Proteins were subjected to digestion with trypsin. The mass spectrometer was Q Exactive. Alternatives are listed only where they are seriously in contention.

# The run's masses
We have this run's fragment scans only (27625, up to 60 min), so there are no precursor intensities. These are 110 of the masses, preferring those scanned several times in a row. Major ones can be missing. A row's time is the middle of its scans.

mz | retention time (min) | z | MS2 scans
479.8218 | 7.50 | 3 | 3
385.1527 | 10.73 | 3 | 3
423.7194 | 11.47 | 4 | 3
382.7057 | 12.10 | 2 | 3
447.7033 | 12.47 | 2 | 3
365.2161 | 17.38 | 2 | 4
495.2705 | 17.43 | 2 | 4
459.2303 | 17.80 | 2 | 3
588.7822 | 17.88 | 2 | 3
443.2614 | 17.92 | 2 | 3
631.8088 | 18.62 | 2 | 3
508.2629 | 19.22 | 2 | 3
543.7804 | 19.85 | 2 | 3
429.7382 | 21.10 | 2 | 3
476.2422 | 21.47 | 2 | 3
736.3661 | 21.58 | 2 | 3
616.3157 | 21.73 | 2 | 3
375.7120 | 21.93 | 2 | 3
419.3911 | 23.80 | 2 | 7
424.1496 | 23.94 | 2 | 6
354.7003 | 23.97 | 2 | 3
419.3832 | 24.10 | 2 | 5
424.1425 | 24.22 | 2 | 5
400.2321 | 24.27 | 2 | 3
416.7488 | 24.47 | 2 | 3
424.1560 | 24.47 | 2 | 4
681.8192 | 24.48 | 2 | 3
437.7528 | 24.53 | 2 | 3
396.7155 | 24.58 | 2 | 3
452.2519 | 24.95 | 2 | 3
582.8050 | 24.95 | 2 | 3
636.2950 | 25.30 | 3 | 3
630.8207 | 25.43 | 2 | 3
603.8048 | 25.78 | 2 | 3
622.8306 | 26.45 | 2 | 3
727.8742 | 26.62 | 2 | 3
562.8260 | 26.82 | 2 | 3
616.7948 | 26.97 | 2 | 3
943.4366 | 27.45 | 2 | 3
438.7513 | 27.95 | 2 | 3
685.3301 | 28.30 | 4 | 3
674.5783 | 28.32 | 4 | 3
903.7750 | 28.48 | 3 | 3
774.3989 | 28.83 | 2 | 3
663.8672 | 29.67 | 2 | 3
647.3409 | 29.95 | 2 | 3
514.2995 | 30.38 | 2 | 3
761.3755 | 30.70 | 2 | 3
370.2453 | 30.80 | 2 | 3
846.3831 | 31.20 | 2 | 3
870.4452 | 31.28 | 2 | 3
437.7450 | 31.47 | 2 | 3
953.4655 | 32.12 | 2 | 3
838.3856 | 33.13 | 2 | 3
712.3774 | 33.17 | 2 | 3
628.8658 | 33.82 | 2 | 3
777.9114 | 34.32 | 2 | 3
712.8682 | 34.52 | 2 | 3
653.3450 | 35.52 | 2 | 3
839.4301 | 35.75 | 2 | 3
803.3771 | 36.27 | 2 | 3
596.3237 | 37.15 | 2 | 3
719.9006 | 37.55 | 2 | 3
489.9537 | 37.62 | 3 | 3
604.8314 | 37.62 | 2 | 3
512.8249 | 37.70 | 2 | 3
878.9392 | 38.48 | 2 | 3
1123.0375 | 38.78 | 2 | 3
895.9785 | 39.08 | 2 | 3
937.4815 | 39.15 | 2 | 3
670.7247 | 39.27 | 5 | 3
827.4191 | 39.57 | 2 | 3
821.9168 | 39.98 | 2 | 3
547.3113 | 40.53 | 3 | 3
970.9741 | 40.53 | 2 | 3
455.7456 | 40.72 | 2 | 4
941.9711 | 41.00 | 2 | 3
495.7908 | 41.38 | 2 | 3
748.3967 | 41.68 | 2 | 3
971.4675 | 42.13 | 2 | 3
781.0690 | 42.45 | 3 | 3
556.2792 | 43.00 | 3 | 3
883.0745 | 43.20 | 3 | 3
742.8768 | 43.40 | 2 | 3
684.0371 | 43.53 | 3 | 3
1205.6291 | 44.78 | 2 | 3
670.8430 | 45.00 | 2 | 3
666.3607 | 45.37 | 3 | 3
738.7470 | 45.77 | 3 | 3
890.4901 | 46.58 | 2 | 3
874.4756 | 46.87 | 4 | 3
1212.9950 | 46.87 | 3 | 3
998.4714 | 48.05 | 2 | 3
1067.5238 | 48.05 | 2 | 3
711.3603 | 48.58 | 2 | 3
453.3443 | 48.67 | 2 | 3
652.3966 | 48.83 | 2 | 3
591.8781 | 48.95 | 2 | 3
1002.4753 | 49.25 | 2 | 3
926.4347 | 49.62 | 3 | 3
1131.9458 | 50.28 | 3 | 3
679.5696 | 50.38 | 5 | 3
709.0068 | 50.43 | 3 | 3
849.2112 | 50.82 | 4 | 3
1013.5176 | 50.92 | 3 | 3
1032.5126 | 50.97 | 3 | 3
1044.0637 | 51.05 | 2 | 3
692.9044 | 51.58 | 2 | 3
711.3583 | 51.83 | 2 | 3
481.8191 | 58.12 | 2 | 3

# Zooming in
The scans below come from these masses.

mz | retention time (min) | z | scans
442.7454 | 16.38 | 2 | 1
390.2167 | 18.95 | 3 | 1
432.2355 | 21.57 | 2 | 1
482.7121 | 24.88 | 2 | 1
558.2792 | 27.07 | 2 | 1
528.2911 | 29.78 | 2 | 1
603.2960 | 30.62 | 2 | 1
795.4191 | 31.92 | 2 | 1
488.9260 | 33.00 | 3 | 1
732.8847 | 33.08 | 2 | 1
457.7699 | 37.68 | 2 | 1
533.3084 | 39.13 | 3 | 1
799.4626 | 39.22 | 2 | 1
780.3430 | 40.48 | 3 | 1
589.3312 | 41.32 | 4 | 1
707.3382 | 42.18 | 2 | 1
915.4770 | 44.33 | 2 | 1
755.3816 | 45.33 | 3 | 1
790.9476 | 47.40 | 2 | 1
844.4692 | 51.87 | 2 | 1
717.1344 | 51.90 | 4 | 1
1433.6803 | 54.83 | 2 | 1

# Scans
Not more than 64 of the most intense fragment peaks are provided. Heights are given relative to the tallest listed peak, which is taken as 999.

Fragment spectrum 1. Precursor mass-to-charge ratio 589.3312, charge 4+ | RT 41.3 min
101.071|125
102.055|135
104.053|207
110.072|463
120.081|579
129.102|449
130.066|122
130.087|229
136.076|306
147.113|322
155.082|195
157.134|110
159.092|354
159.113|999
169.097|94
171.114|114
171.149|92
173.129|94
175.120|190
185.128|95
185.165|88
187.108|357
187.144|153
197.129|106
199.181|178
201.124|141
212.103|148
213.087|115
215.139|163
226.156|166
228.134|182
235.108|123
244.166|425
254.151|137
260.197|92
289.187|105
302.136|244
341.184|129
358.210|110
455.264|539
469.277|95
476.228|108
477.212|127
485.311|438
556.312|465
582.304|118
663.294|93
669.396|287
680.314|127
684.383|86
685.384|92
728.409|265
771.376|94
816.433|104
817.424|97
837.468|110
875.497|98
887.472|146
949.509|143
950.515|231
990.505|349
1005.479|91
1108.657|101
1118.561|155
Assigned peaks: y1 147.11; y2 244.17; y3 358.21; y4 455.26; y4^2 228.13; y5 556.31; y6 669.40; y11 1108.66; b5 680.31; b8 1005.48; b9 1118.56; b17^2 950.52; y1-H2O 129.10; y1-NH3 130.09; y2-H2O 226.16; y3-NH3 341.18; y9-NH3^2 469.28; b4-H2O 476.23; b4-NH3 477.21; b5-NH3 663.29; a1 101.07; internal PGV 254.15; Imm-H 110.07; Imm-W 159.09
Interpretation: QIHDWPDLIKPGVSVITPNPK (50%) / QIHDWPDLLKPGVSVITPNPK (50%)

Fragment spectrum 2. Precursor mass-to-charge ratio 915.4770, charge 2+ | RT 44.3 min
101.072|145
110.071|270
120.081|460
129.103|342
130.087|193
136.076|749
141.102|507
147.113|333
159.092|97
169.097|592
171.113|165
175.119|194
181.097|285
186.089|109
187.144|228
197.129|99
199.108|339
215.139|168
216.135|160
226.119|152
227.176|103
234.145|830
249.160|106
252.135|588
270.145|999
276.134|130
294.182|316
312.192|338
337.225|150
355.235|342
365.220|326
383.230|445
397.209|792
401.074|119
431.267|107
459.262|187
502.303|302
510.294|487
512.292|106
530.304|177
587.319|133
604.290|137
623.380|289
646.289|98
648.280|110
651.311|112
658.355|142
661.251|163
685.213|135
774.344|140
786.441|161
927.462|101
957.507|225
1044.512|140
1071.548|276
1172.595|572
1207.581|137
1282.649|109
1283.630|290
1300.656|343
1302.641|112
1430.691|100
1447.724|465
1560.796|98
Assigned peaks: y1 147.11; y2 234.15; y3 397.21; y4 510.29; y5 623.38; y6 786.44; y8 957.51; y9 1071.55; y10 1172.60; y11 1300.66; y12 1447.72; y13 1560.80; b2 169.10; b3 270.15; b4 383.23; b5 530.30; b6 658.36; b10 1044.51; b11 1207.58; y1-H2O 129.10; y1-NH3 130.09; y2-H2O 216.14; y11-H2O 1282.65; y11-NH3 1283.63; y12-NH3 1430.69; b3-H2O 252.14; b4-H2O 365.22; b5-H2O 512.29; b12-H2O 1302.64; a2 141.10; a4 355.24; a5 502.30; internal PT-CO 171.11; internal PT-H2O 181.10; internal TL-CO 187.14; internal TL-H2O 197.13; internal PT 199.11; internal TL 215.14; internal LL 227.18; internal FQ 276.13; internal PTL-H2O 294.18; internal PTL 312.19; internal PTLF 459.26; internal PTLFQ 587.32; Imm-Q 101.07; Imm-F 120.08; Imm-Y 136.08
Interpretation: APTLFQTNGNYLLYSK (98%)

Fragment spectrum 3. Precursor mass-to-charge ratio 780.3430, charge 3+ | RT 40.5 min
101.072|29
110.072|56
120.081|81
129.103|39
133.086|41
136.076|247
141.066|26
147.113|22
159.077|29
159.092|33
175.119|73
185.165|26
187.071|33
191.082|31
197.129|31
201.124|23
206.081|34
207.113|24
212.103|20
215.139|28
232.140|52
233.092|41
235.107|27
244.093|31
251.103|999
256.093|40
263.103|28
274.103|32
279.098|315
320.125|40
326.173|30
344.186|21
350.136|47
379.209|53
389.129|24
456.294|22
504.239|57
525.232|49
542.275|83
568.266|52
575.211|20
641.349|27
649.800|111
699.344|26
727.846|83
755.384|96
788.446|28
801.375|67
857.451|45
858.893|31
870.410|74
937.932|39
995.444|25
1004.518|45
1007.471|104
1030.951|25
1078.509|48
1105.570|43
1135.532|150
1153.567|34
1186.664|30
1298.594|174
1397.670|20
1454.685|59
Assigned peaks: y1 175.12; y2 232.14; y3 379.21; y4 542.28; y6 755.38; y7 870.41; y8 1007.47; y8^2 504.24; y9 1078.51; y10 1135.53; y10^2 568.27; y11 1298.59; y11^2 649.80; y12 1397.67; y13 1454.69; y13^2 727.85; y14^2 801.38; y15^2 858.89; y17^2 937.93; y18^2 995.44; b2 279.10; b3 350.14; a2 251.10; internal GT-H2O 141.07; internal GT 159.08; internal AD 187.07; internal YA-CO 207.11; internal YA 235.11; internal ADG 244.09; internal DGT-H2O 256.09; internal DF 263.10; internal DGT 274.10; internal DFG 320.13; internal DGTD 389.13; Imm-H 110.07; Imm-F 120.08; Imm-Y 136.08
Interpretation: DYADGTDFGVYGAHDNVYFGR (99%)

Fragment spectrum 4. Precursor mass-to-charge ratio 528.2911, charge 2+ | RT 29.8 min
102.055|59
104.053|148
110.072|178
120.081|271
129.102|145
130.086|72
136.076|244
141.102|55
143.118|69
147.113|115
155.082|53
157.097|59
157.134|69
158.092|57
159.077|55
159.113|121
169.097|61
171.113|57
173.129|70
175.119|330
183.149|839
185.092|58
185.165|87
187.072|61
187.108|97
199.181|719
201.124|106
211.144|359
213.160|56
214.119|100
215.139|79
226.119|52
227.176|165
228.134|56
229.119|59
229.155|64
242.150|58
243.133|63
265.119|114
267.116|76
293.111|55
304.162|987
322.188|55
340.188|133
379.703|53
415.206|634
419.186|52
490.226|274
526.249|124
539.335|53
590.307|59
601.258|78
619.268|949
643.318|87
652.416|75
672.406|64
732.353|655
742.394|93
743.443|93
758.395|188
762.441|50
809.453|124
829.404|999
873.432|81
Assigned peaks: y1 175.12; y2 304.16; y3 419.19; y4 490.23; y5 619.27; y6 732.35; y7 829.40; y7^2 415.21; b2 227.18; y1-NH3 158.09; y5-H2O 601.26; a2 199.18; internal AD-CO 159.08; internal LP-CO 183.15; internal AD 187.07; internal LP 211.14; internal LE-CO 215.14; internal LE 243.13; internal PLE 340.19; internal PLEAD 526.25; Imm-E 102.06
Interpretation: LLPLEADER (99%)

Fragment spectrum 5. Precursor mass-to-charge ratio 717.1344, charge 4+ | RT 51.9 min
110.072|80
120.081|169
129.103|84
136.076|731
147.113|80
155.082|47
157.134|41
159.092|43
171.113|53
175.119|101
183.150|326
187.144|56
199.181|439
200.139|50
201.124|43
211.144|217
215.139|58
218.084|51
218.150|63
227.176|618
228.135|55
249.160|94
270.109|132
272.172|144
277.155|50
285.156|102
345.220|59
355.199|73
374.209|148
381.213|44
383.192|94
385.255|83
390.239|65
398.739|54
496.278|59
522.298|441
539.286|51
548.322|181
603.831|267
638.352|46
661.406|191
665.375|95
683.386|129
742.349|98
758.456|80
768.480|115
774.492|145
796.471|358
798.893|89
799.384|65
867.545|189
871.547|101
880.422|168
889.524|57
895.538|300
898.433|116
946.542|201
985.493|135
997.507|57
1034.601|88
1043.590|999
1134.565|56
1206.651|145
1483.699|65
Assigned peaks: y1 147.11; y2 218.15; y3 381.21; y5 539.29; y6 638.35; y8 898.43; y9 997.51; y10 1134.57; y13 1483.70; y13^2 742.35; y14^2 798.89; y15^2 880.42; y17^2 985.49; b7 683.39; b8 796.47; b8^2 398.74; b9 895.54; y1-H2O 129.10; y2-H2O 200.14; y2-NH3 201.12; b7-H2O 665.38; a8 768.48; a9 867.55; internal PIY 374.21; internal IYI 390.24; Imm-H 110.07; Imm-Y 136.08
Interpretation: GGTRPITLVPIYIGYEHVMEVGTYAK via the M+1 peak (99%)

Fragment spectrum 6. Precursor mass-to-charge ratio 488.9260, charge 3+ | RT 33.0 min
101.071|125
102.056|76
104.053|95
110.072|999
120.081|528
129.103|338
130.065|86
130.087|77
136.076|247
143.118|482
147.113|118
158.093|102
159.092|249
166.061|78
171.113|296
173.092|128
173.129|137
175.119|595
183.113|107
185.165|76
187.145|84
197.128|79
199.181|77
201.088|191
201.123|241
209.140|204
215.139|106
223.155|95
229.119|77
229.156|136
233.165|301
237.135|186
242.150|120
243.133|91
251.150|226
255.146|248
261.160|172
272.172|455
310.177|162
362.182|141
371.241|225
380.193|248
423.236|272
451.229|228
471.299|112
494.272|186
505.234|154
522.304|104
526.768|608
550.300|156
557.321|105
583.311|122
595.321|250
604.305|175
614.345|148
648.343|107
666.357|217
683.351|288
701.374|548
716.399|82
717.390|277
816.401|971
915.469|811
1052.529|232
Assigned peaks: y1 175.12; y2 272.17; y3 371.24; y4 557.32; y5 614.35; y6 701.37; y7 816.40; y8 915.47; y9 1052.53; y9^2 526.77; y10^2 583.31; y12^2 683.35; b2 171.11; b5 550.30; y1-NH3 158.09; y2-NH3 255.15; a2 143.12; a5 522.30; internal AE-CO 173.09; internal VP 197.13; internal AE 201.09; internal HV-CO 209.14; internal EL-CO 215.14; internal LH-CO 223.16; internal HV 237.14; internal EL 243.13; internal LH 251.15; internal ELH-H2O 362.18; internal ELH 380.19; internal AELH 451.23; Imm-E 102.06; Imm-H 110.07; Imm-W 159.09
Interpretation: VAELHVDSGWVPR (99%)

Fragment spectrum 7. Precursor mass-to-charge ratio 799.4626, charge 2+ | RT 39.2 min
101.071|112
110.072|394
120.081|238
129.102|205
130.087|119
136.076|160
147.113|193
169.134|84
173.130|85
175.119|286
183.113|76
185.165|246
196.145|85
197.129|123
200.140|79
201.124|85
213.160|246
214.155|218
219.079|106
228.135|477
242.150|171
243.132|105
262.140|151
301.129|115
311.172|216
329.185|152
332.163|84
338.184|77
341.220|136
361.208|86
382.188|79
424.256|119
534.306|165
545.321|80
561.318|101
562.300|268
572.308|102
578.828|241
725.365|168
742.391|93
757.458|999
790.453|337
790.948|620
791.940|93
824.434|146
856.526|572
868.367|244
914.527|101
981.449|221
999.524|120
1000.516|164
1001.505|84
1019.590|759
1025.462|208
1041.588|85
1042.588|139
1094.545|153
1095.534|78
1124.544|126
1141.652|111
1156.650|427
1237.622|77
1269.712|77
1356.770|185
Assigned peaks: y1 175.12; y7 757.46; y8 856.53; y9 1019.59; y10 1156.65; y10^2 578.83; y12 1356.77; b2 242.15; b3 329.19; b6 742.39; b3-H2O 311.17; b4-H2O 424.26; b5-H2O 561.32; b5-NH3 562.30; b6-NH3 725.37; b7-NH3 824.43; a1 101.07; a2 214.16; precursor-H2O^2 790.45; precursor-NH3^2 790.95; internal VP-CO 169.13; internal IS-CO 173.13; internal IS-H2O 183.11; internal VP 197.13; internal IS 201.12; internal HY 301.13; internal SLH 338.18; Imm-H 110.07; Imm-Y 136.08
Interpretation: QISLHYVPTAILSR (90%)

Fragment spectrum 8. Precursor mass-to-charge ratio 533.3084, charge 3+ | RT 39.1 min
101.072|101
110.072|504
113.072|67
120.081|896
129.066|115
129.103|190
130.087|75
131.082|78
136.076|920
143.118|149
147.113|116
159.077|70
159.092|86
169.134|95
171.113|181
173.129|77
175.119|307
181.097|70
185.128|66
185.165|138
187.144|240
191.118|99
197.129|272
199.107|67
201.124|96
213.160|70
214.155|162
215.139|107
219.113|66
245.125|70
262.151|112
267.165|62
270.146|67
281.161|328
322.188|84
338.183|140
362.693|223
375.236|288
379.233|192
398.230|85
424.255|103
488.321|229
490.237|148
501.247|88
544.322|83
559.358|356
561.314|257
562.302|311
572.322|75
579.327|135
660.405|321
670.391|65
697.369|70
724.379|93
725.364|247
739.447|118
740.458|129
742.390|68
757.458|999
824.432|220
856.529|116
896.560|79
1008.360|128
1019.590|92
The same neutral mass as scan 7, in a different charge state and at about the same time. Recurring here: that scan's b6, y1, y7, y8 and y9.
Assigned peaks: y1 175.12; y2 262.15; y3 375.24; y4 488.32; y5 559.36; y6 660.41; y7 757.46; y7^2 379.23; y8 856.53; y9 1019.59; b5 579.33; b6 742.39; y2-NH3 245.13; y7-H2O 739.45; b4-H2O 424.26; b5-H2O 561.31; b5-NH3 562.30; b5-H2O^2 281.16; b6-H2O 724.38; b6-NH3 725.36; b6-H2O^2 362.69; b7-NH3 824.43; a1 101.07; a2 214.16; internal VP-CO 169.13; internal PT-CO 171.11; internal IS-CO 173.13; internal PT-H2O 181.10; internal AI 185.13; internal VP 197.13; internal PT 199.11; internal IS 201.12; internal PTA 270.15; internal SLH 338.18; internal SLHY 501.25; Imm-H 110.07; Imm-Y 136.08
Interpretation: QISLHYVPTAILSR (99%)

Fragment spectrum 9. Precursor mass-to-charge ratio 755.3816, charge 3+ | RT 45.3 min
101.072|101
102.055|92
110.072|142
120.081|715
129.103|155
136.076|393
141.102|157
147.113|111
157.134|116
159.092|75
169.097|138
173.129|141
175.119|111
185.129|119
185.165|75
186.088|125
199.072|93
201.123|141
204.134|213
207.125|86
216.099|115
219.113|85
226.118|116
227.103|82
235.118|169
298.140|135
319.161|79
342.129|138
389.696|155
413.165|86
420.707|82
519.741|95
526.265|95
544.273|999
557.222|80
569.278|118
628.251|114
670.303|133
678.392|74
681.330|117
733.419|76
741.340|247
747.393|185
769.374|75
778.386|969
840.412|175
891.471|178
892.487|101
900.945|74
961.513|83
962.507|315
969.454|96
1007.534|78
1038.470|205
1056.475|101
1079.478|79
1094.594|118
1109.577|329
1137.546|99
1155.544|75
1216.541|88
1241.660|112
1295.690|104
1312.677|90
Assigned peaks: y1 147.11; y2 204.13; y3 319.16; y5 544.27; y6 681.33; y7 778.39; y7^2 389.70; y8 891.47; y9 962.51; y10 1109.58; b2 169.10; b3 298.14; b4 413.17; b6 628.25; b7 741.34; b8 840.41; b9 969.45; b10 1056.48; b11 1155.54; y1-H2O 129.10; y5-H2O 526.27; b10-H2O 1038.47; b11-H2O 1137.55; b17-NH3^2 900.95; a2 141.10; internal AL-CO 157.13; internal AL 185.13; internal PH-CO 207.13; internal SQ 216.10; internal FA 219.11; internal PQ 226.12; internal PE 227.10; internal PH 235.12; internal PED 342.13; internal PEDSQ 557.22; internal PEDSQL 670.30; Imm-Q 101.07; Imm-E 102.06; Imm-H 110.07; Imm-F 120.08
Interpretation: APEDSQLVESVFALPHPQDGK (98%)

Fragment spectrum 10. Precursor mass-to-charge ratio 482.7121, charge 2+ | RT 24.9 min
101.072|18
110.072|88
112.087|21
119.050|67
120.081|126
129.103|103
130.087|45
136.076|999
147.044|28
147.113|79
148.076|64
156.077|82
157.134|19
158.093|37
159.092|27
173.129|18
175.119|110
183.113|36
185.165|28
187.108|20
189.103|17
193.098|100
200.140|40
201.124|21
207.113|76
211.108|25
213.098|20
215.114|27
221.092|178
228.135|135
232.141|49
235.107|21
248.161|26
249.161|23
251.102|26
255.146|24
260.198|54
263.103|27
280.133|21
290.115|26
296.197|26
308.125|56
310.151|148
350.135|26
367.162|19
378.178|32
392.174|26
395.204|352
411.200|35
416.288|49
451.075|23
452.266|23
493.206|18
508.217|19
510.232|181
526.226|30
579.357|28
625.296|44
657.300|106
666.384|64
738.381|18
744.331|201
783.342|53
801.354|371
Assigned peaks: y1 175.12; y2 232.14; y5 657.30; y6 744.33; y7 801.35; b2 221.09; b3 308.13; y1-NH3 158.09; y2-NH3 215.11; y7-H2O 783.34; y7-H2O^2 392.17; b3-H2O 290.12; a2 193.10; Imm-R-NH3 112.09; Imm-F 120.08; Imm-Y 136.08
Interpretation: YGSDYFGR (90%) / YGSDFYGR (5%)

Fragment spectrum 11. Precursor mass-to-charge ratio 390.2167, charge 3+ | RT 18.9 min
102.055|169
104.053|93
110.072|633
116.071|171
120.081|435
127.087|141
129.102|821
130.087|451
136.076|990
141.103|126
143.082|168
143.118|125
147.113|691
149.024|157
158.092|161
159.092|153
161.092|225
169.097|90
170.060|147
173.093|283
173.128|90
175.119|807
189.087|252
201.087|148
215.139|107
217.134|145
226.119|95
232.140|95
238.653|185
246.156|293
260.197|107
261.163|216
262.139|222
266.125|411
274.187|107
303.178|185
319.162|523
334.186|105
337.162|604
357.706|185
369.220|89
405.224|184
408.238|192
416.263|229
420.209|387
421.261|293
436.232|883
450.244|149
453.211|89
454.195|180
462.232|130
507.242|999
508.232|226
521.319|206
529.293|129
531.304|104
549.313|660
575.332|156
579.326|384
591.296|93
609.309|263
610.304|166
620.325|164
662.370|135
Assigned peaks: y1 147.11; y2 262.14; y3 319.16; y4 420.21; y5 507.24; y6 620.33; b3 266.13; b4 337.16; b5 436.23; b6 549.31; y1-H2O 129.10; y1-NH3 130.09; b6-H2O 531.30; a5 408.24; a6 521.32; Imm-H 110.07
Interpretation: AGHAVLISTGDK (99%)

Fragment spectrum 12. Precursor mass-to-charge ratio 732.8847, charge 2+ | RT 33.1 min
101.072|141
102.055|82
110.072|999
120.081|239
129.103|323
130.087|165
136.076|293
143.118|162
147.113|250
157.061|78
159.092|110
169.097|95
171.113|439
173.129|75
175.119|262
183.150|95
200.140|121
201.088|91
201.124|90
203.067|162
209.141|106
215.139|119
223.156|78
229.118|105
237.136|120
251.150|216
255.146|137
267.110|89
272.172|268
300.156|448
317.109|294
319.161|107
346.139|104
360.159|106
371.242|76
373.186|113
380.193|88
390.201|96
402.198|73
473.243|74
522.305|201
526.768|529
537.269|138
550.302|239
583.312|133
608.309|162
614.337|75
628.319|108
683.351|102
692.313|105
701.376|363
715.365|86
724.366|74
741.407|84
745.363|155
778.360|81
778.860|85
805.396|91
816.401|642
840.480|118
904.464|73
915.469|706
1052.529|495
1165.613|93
Same neutral mass as scan 6, at another charge and at about the same time. The peaks in common include scan 6's y5, y6, y7, y8, y9, y9^2, y10^2 and y12^2.
Assigned peaks: y1 175.12; y2 272.17; y3 371.24; y5 614.34; y6 701.38; y7 816.40; y8 915.47; y9 1052.53; y9^2 526.77; y10 1165.61; y10^2 583.31; y12^2 683.35; b2 171.11; b3 300.16; b5 550.30; y2-NH3 255.15; a2 143.12; a5 522.31; precursor-NH3^2 724.37; internal AE 201.09; internal DS 203.07; internal HV-CO 209.14; internal LH-CO 223.16; internal HV 237.14; internal LH 251.15; internal ELH 380.19; Imm-E 102.06; Imm-H 110.07; Imm-W 159.09
Interpretation: VAELHVDSGWVPR (99%)

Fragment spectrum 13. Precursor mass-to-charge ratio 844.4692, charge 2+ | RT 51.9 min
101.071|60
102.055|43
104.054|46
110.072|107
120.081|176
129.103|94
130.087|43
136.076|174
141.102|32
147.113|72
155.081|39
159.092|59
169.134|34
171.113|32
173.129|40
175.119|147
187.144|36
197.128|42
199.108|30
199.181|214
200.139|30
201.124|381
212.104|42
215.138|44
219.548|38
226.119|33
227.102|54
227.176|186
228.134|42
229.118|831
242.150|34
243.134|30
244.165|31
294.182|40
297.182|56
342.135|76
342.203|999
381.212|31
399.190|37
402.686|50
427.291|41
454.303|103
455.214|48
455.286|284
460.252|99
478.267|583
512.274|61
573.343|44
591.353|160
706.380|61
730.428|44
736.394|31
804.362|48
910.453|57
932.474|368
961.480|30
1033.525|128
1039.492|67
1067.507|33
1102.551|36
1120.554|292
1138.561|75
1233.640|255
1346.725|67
Assigned peaks: y1 147.11; y2 294.18; y3 381.21; y4 478.27; y5 591.35; y6 706.38; y8 932.47; y9 1033.53; y10 1120.55; y11 1233.64; y12 1346.73; b2 229.12; b3 342.20; b4 455.29; y1-H2O 129.10; y1-NH3 130.09; y4-H2O 460.25; y5-H2O 573.34; y10-H2O 1102.55; a2 201.12; a4 427.29; internal TP-CO 171.11; internal TP 199.11; internal IL-CO 199.18; internal PE 227.10; internal IL 227.18; internal PEDL 455.21; Imm-E 102.06; Imm-F 120.08
Interpretation: DILIISTPEDLPSFK (90%)

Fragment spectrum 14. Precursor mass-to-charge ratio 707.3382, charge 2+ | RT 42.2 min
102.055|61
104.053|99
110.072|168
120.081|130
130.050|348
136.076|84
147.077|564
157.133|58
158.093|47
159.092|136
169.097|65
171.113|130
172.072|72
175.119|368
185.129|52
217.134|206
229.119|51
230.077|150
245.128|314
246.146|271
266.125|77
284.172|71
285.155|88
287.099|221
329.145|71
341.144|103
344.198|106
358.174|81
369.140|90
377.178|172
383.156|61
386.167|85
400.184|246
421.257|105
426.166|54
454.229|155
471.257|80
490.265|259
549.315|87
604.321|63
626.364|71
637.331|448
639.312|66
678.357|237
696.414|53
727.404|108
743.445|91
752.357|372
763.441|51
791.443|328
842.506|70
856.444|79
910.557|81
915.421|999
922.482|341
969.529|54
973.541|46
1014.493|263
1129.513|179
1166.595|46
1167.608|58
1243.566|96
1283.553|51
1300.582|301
Assigned peaks: y1 175.12; y3 377.18; y4 490.27; y5 637.33; y6 752.36; y7 915.42; y8 1014.49; y9 1129.51; y10 1243.57; y11 1300.58; b2 171.11; b3 285.16; b4 400.18; y1-NH3 158.09; y11-NH3 1283.55; b4-NH3 383.16; internal GN 172.07; internal ND 230.08; internal GND 287.10; internal NDV 329.15; internal GNDV 386.17; internal YDF 426.17; Imm-F 120.08; Imm-Y 136.08
Interpretation: IGNDVYDFISDR (99%)

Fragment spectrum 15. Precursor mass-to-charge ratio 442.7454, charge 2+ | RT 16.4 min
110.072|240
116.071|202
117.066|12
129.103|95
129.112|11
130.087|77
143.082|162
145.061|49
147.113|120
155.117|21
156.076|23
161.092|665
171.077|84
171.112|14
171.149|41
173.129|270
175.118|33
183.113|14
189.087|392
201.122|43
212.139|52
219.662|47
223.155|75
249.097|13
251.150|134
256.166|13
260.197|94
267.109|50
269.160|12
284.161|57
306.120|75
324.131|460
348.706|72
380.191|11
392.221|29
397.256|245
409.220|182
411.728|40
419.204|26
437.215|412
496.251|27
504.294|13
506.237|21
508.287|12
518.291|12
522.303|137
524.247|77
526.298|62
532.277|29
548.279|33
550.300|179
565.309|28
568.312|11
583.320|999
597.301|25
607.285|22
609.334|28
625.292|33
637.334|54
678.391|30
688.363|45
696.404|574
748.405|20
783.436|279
Assigned peaks: y1 147.11; y2 260.20; y3 397.26; y4 526.30; y5 583.32; y6 696.40; y6^2 348.71; y7 783.44; y7^2 392.22; b2 189.09; b6 625.29; y1-H2O 129.10; y1-NH3 130.09; y4-H2O 508.29; y5-H2O 565.31; y6-H2O 678.39; b2-H2O 171.08; b3-H2O 284.16; b6-H2O 607.29; a2 161.09; a6 597.30; internal IG 171.11; internal SI-CO 173.13; internal SI-H2O 183.11; internal SI 201.12; internal HI-CO 223.16; internal EH-H2O 249.10; internal HI 251.15; internal EH 267.11; internal GEH-H2O 306.12; internal GEH 324.13; internal EHI 380.19; internal IGEH 437.22; Imm-H 110.07
Interpretation: TSIGEHIK (99%)

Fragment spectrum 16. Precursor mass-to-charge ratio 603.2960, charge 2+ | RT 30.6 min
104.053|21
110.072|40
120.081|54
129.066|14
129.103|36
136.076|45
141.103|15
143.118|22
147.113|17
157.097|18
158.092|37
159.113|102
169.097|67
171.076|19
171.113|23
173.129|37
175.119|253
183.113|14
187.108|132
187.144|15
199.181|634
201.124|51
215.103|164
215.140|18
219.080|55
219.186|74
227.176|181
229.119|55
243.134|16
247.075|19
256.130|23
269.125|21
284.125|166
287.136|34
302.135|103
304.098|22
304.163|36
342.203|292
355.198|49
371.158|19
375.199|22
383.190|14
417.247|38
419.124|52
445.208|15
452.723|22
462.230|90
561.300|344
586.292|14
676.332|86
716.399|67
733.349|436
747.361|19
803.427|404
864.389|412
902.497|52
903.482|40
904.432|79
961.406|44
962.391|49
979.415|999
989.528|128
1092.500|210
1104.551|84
Assigned peaks: y1 175.12; y2 304.16; y3 375.20; y4 462.23; y5 561.30; y6 676.33; y7 733.35; y8 864.39; y9 979.42; y10 1092.50; b2 227.18; b3 342.20; y1-NH3 158.09; y2-NH3 287.14; y4-NH3 445.21; y9-H2O 961.41; y9-NH3 962.39; a2 199.18; internal VS-CO 159.11; internal VS-H2O 169.10; internal VS 187.11; internal LD-CO 201.12; internal DV 215.10; internal DM-CO 219.08; internal LD 229.12; internal DM 247.08; internal DVS-H2O 284.13; internal DVS 302.14; internal DMG 304.10; internal DMGD 419.12; Imm-M 104.05
Interpretation: ILDMGDVSAER (99%)

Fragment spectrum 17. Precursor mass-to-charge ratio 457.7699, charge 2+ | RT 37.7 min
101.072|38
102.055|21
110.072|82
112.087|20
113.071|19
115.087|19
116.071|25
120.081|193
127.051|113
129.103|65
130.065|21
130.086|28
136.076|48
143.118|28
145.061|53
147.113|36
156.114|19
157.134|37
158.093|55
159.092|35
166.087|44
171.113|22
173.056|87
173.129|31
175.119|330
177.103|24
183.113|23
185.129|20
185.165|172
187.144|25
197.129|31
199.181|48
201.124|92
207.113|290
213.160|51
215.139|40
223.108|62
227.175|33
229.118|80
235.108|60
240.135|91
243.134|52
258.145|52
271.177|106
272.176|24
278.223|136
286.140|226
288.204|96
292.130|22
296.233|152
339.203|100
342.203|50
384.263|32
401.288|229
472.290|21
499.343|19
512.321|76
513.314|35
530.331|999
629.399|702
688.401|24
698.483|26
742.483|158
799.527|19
Assigned peaks: y1 175.12; y2 288.20; y3 401.29; y4 530.33; y5 629.40; y6 742.48; b2 173.06; b3 286.14; y1-NH3 158.09; y2-NH3 271.18; y3-NH3 384.26; y4-H2O 512.32; a2 145.06; a3 258.15; internal LV-CO 185.17; internal LI-CO 199.18; internal DL-CO 201.12; internal LV 213.16; internal EL-CO 215.14; internal LI 227.18; internal DL 229.12; internal EL 243.13; internal LVE 342.20; Imm-E 102.06; Imm-R-NH3 112.09
Interpretation: GDLVELIR (99%)

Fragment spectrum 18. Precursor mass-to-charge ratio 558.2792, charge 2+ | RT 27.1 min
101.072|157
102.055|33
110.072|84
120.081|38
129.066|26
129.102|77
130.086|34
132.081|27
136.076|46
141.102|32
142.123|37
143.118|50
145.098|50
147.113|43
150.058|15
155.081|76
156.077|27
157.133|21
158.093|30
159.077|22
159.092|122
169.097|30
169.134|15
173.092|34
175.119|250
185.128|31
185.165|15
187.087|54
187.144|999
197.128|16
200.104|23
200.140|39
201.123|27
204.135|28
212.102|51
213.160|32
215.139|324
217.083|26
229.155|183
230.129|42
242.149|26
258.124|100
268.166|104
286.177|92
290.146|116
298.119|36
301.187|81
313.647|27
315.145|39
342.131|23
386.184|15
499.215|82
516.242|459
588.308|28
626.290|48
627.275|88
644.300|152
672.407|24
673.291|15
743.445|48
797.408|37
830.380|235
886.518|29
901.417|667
Assigned peaks: y1 175.12; y2 290.15; y4 516.24; y5 644.30; y6 830.38; y7 901.42; b2 215.14; b3 286.18; y1-NH3 158.09; y4-NH3 499.22; y5-H2O 626.29; y5-NH3 627.28; y5-H2O^2 313.65; b2-H2O 197.13; b3-H2O 268.17; a2 187.14; internal IA-CO 157.13; internal IA 185.13; internal AW-CO 230.13; internal AW 258.12; internal WQ 315.15; internal PED 342.13; internal AWQ 386.18; Imm-Q 101.07; Imm-E 102.06; Imm-W 159.09
Interpretation: TIAWQPEDR (99%)

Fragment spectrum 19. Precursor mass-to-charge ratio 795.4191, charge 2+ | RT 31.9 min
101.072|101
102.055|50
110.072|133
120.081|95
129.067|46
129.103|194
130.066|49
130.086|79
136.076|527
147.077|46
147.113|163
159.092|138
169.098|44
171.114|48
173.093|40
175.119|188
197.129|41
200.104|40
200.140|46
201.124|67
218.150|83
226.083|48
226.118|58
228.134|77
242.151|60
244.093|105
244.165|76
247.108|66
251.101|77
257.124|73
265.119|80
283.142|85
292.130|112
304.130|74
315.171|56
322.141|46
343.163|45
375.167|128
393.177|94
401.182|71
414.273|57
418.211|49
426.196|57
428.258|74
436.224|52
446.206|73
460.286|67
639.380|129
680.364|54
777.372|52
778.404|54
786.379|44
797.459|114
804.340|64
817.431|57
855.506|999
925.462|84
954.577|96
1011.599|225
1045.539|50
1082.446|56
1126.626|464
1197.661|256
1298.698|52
Assigned peaks: y1 175.12; y4 460.29; y8 855.51; y8^2 428.26; y9 954.58; y10 1011.60; y11 1126.63; y12 1197.66; y13 1298.70; b2 129.07; b3 292.13; b4 393.18; b4-H2O 375.17; b5-H2O 446.21; a2 101.07; internal PA 169.10; internal TA 173.09; internal VP 197.13; internal NI-CO 200.14; internal IS 201.12; internal NI 228.13; internal AN(deam)G 244.09; internal YT-H2O 247.11; internal YT 265.12; internal PAN 283.14; internal GYT-H2O 304.13; internal GYT 322.14; internal AN(deam)GV 343.16; Imm-Y 136.08
Interpretation: AGYTAN(deam)GVPANISVVR (99%)

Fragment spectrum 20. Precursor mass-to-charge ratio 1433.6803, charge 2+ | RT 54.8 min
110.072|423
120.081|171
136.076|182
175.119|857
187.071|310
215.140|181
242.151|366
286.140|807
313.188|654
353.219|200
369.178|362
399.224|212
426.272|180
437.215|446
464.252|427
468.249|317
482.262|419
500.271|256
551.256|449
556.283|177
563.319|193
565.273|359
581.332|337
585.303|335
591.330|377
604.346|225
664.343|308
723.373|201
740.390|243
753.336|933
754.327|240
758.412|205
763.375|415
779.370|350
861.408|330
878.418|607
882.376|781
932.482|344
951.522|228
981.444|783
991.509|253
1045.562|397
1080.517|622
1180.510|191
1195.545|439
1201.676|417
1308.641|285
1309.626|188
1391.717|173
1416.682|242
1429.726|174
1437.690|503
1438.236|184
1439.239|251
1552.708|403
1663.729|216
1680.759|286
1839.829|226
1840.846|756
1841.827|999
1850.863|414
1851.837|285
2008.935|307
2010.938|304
Assigned peaks: y1 175.12; y3 437.22; y4 565.27; y6 753.34; y7 882.38; y8 981.44; y9 1080.52; y10 1195.55; y11 1308.64; y13 1552.71; y14 1680.76; y16 1850.86; y18 2008.94; b2 187.07; b3 286.14; b4 399.22; b5 500.27; y14-NH3 1663.73; b5-H2O 482.26; b6-H2O 581.33; internal IT 215.14; internal LQ 242.15; Imm-F 120.08
Interpretation: EGVITVEEGTGLQDELDVVEGMQFDR via the M+1 peak (99%)

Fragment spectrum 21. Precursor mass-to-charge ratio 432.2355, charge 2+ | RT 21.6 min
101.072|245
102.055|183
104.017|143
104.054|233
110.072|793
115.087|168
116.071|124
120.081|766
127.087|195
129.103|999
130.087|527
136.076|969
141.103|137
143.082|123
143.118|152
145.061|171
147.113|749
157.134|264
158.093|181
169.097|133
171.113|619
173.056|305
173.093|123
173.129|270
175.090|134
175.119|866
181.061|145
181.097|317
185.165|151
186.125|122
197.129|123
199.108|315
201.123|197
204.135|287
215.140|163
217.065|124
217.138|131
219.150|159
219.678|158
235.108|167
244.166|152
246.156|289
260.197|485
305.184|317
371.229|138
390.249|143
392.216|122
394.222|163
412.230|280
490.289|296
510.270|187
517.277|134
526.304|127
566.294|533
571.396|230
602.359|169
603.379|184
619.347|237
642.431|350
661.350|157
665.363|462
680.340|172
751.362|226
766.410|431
Assigned peaks: y1 147.11; y2 204.14; y3 305.18; y6 566.29; y7 665.36; y8 766.41; b2 199.11; y1-H2O 129.10; y1-NH3 130.09; y2-H2O 186.13; b2-H2O 181.10; a2 171.11; Imm-F 120.08
Interpretation: PTVGGFTGK (99%)

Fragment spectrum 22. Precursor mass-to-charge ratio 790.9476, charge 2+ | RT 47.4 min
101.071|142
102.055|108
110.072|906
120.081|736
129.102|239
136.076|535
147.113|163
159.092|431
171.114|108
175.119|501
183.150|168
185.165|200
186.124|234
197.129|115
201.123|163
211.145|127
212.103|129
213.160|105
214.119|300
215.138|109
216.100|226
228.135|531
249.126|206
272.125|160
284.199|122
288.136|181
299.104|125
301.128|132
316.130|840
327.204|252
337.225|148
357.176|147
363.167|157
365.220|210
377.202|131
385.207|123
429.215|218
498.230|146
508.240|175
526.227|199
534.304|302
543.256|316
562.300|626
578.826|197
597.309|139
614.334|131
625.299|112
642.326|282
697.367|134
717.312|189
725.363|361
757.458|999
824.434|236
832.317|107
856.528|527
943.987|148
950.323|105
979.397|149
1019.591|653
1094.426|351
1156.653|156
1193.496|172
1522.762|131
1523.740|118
Compared with scan 8, this peptide measures about 17.02 Da lighter. Recurring here: scan 8's y1, y7, y8 and y9. Shifted by that mass: that scan's b5 to 562.30, b6 to 725.36.
Assigned peaks: y1 175.12; y7 757.46; y8 856.53; y9 1019.59; y10 1156.65; y10^2 578.83; b5 562.30; b6 725.36; b7 824.43; a2 197.13; a5 534.30; a6 697.37; Imm-Q 101.07; Imm-H 110.07; Imm-Y 136.08
Interpretation: (pyro)-QISLHYVPTAILSR (90%)

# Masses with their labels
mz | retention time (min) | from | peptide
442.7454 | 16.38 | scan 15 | TSIGEHIK
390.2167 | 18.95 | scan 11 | AGHAVLISTGDK
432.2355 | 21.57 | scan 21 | PTVGGFTGK
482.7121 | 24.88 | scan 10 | YGSDYFGR
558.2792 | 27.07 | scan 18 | TIAWQPEDR
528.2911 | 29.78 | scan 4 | LLPLEADER
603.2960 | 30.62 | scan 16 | ILDMGDVSAER
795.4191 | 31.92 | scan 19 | AGYTAN(deam)GVPANISVVR
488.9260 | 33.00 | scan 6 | VAELHVDSGWVPR
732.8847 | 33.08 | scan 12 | VAELHVDSGWVPR
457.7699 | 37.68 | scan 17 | GDLVELIR
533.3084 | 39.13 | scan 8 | QISLHYVPTAILSR
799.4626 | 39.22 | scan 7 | QISLHYVPTAILSR
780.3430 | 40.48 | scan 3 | DYADGTDFGVYGAHDNVYFGR
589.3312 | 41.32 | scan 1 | QIHDWPDLIKPGVSVITPNPK (I or L uncertain)
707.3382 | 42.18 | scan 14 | IGNDVYDFISDR
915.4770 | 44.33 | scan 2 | APTLFQTNGNYLLYSK
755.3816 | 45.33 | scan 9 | APEDSQLVESVFALPHPQDGK
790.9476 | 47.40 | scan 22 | (pyro)-QISLHYVPTAILSR
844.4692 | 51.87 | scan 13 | DILIISTPEDLPSFK
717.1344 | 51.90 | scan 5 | GGTRPITLVPIYIGYEHVMEVGTYAK via the M+1 peak
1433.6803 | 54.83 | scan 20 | EGVITVEEGTGLQDELDVVEGMQFDR via the M+1 peak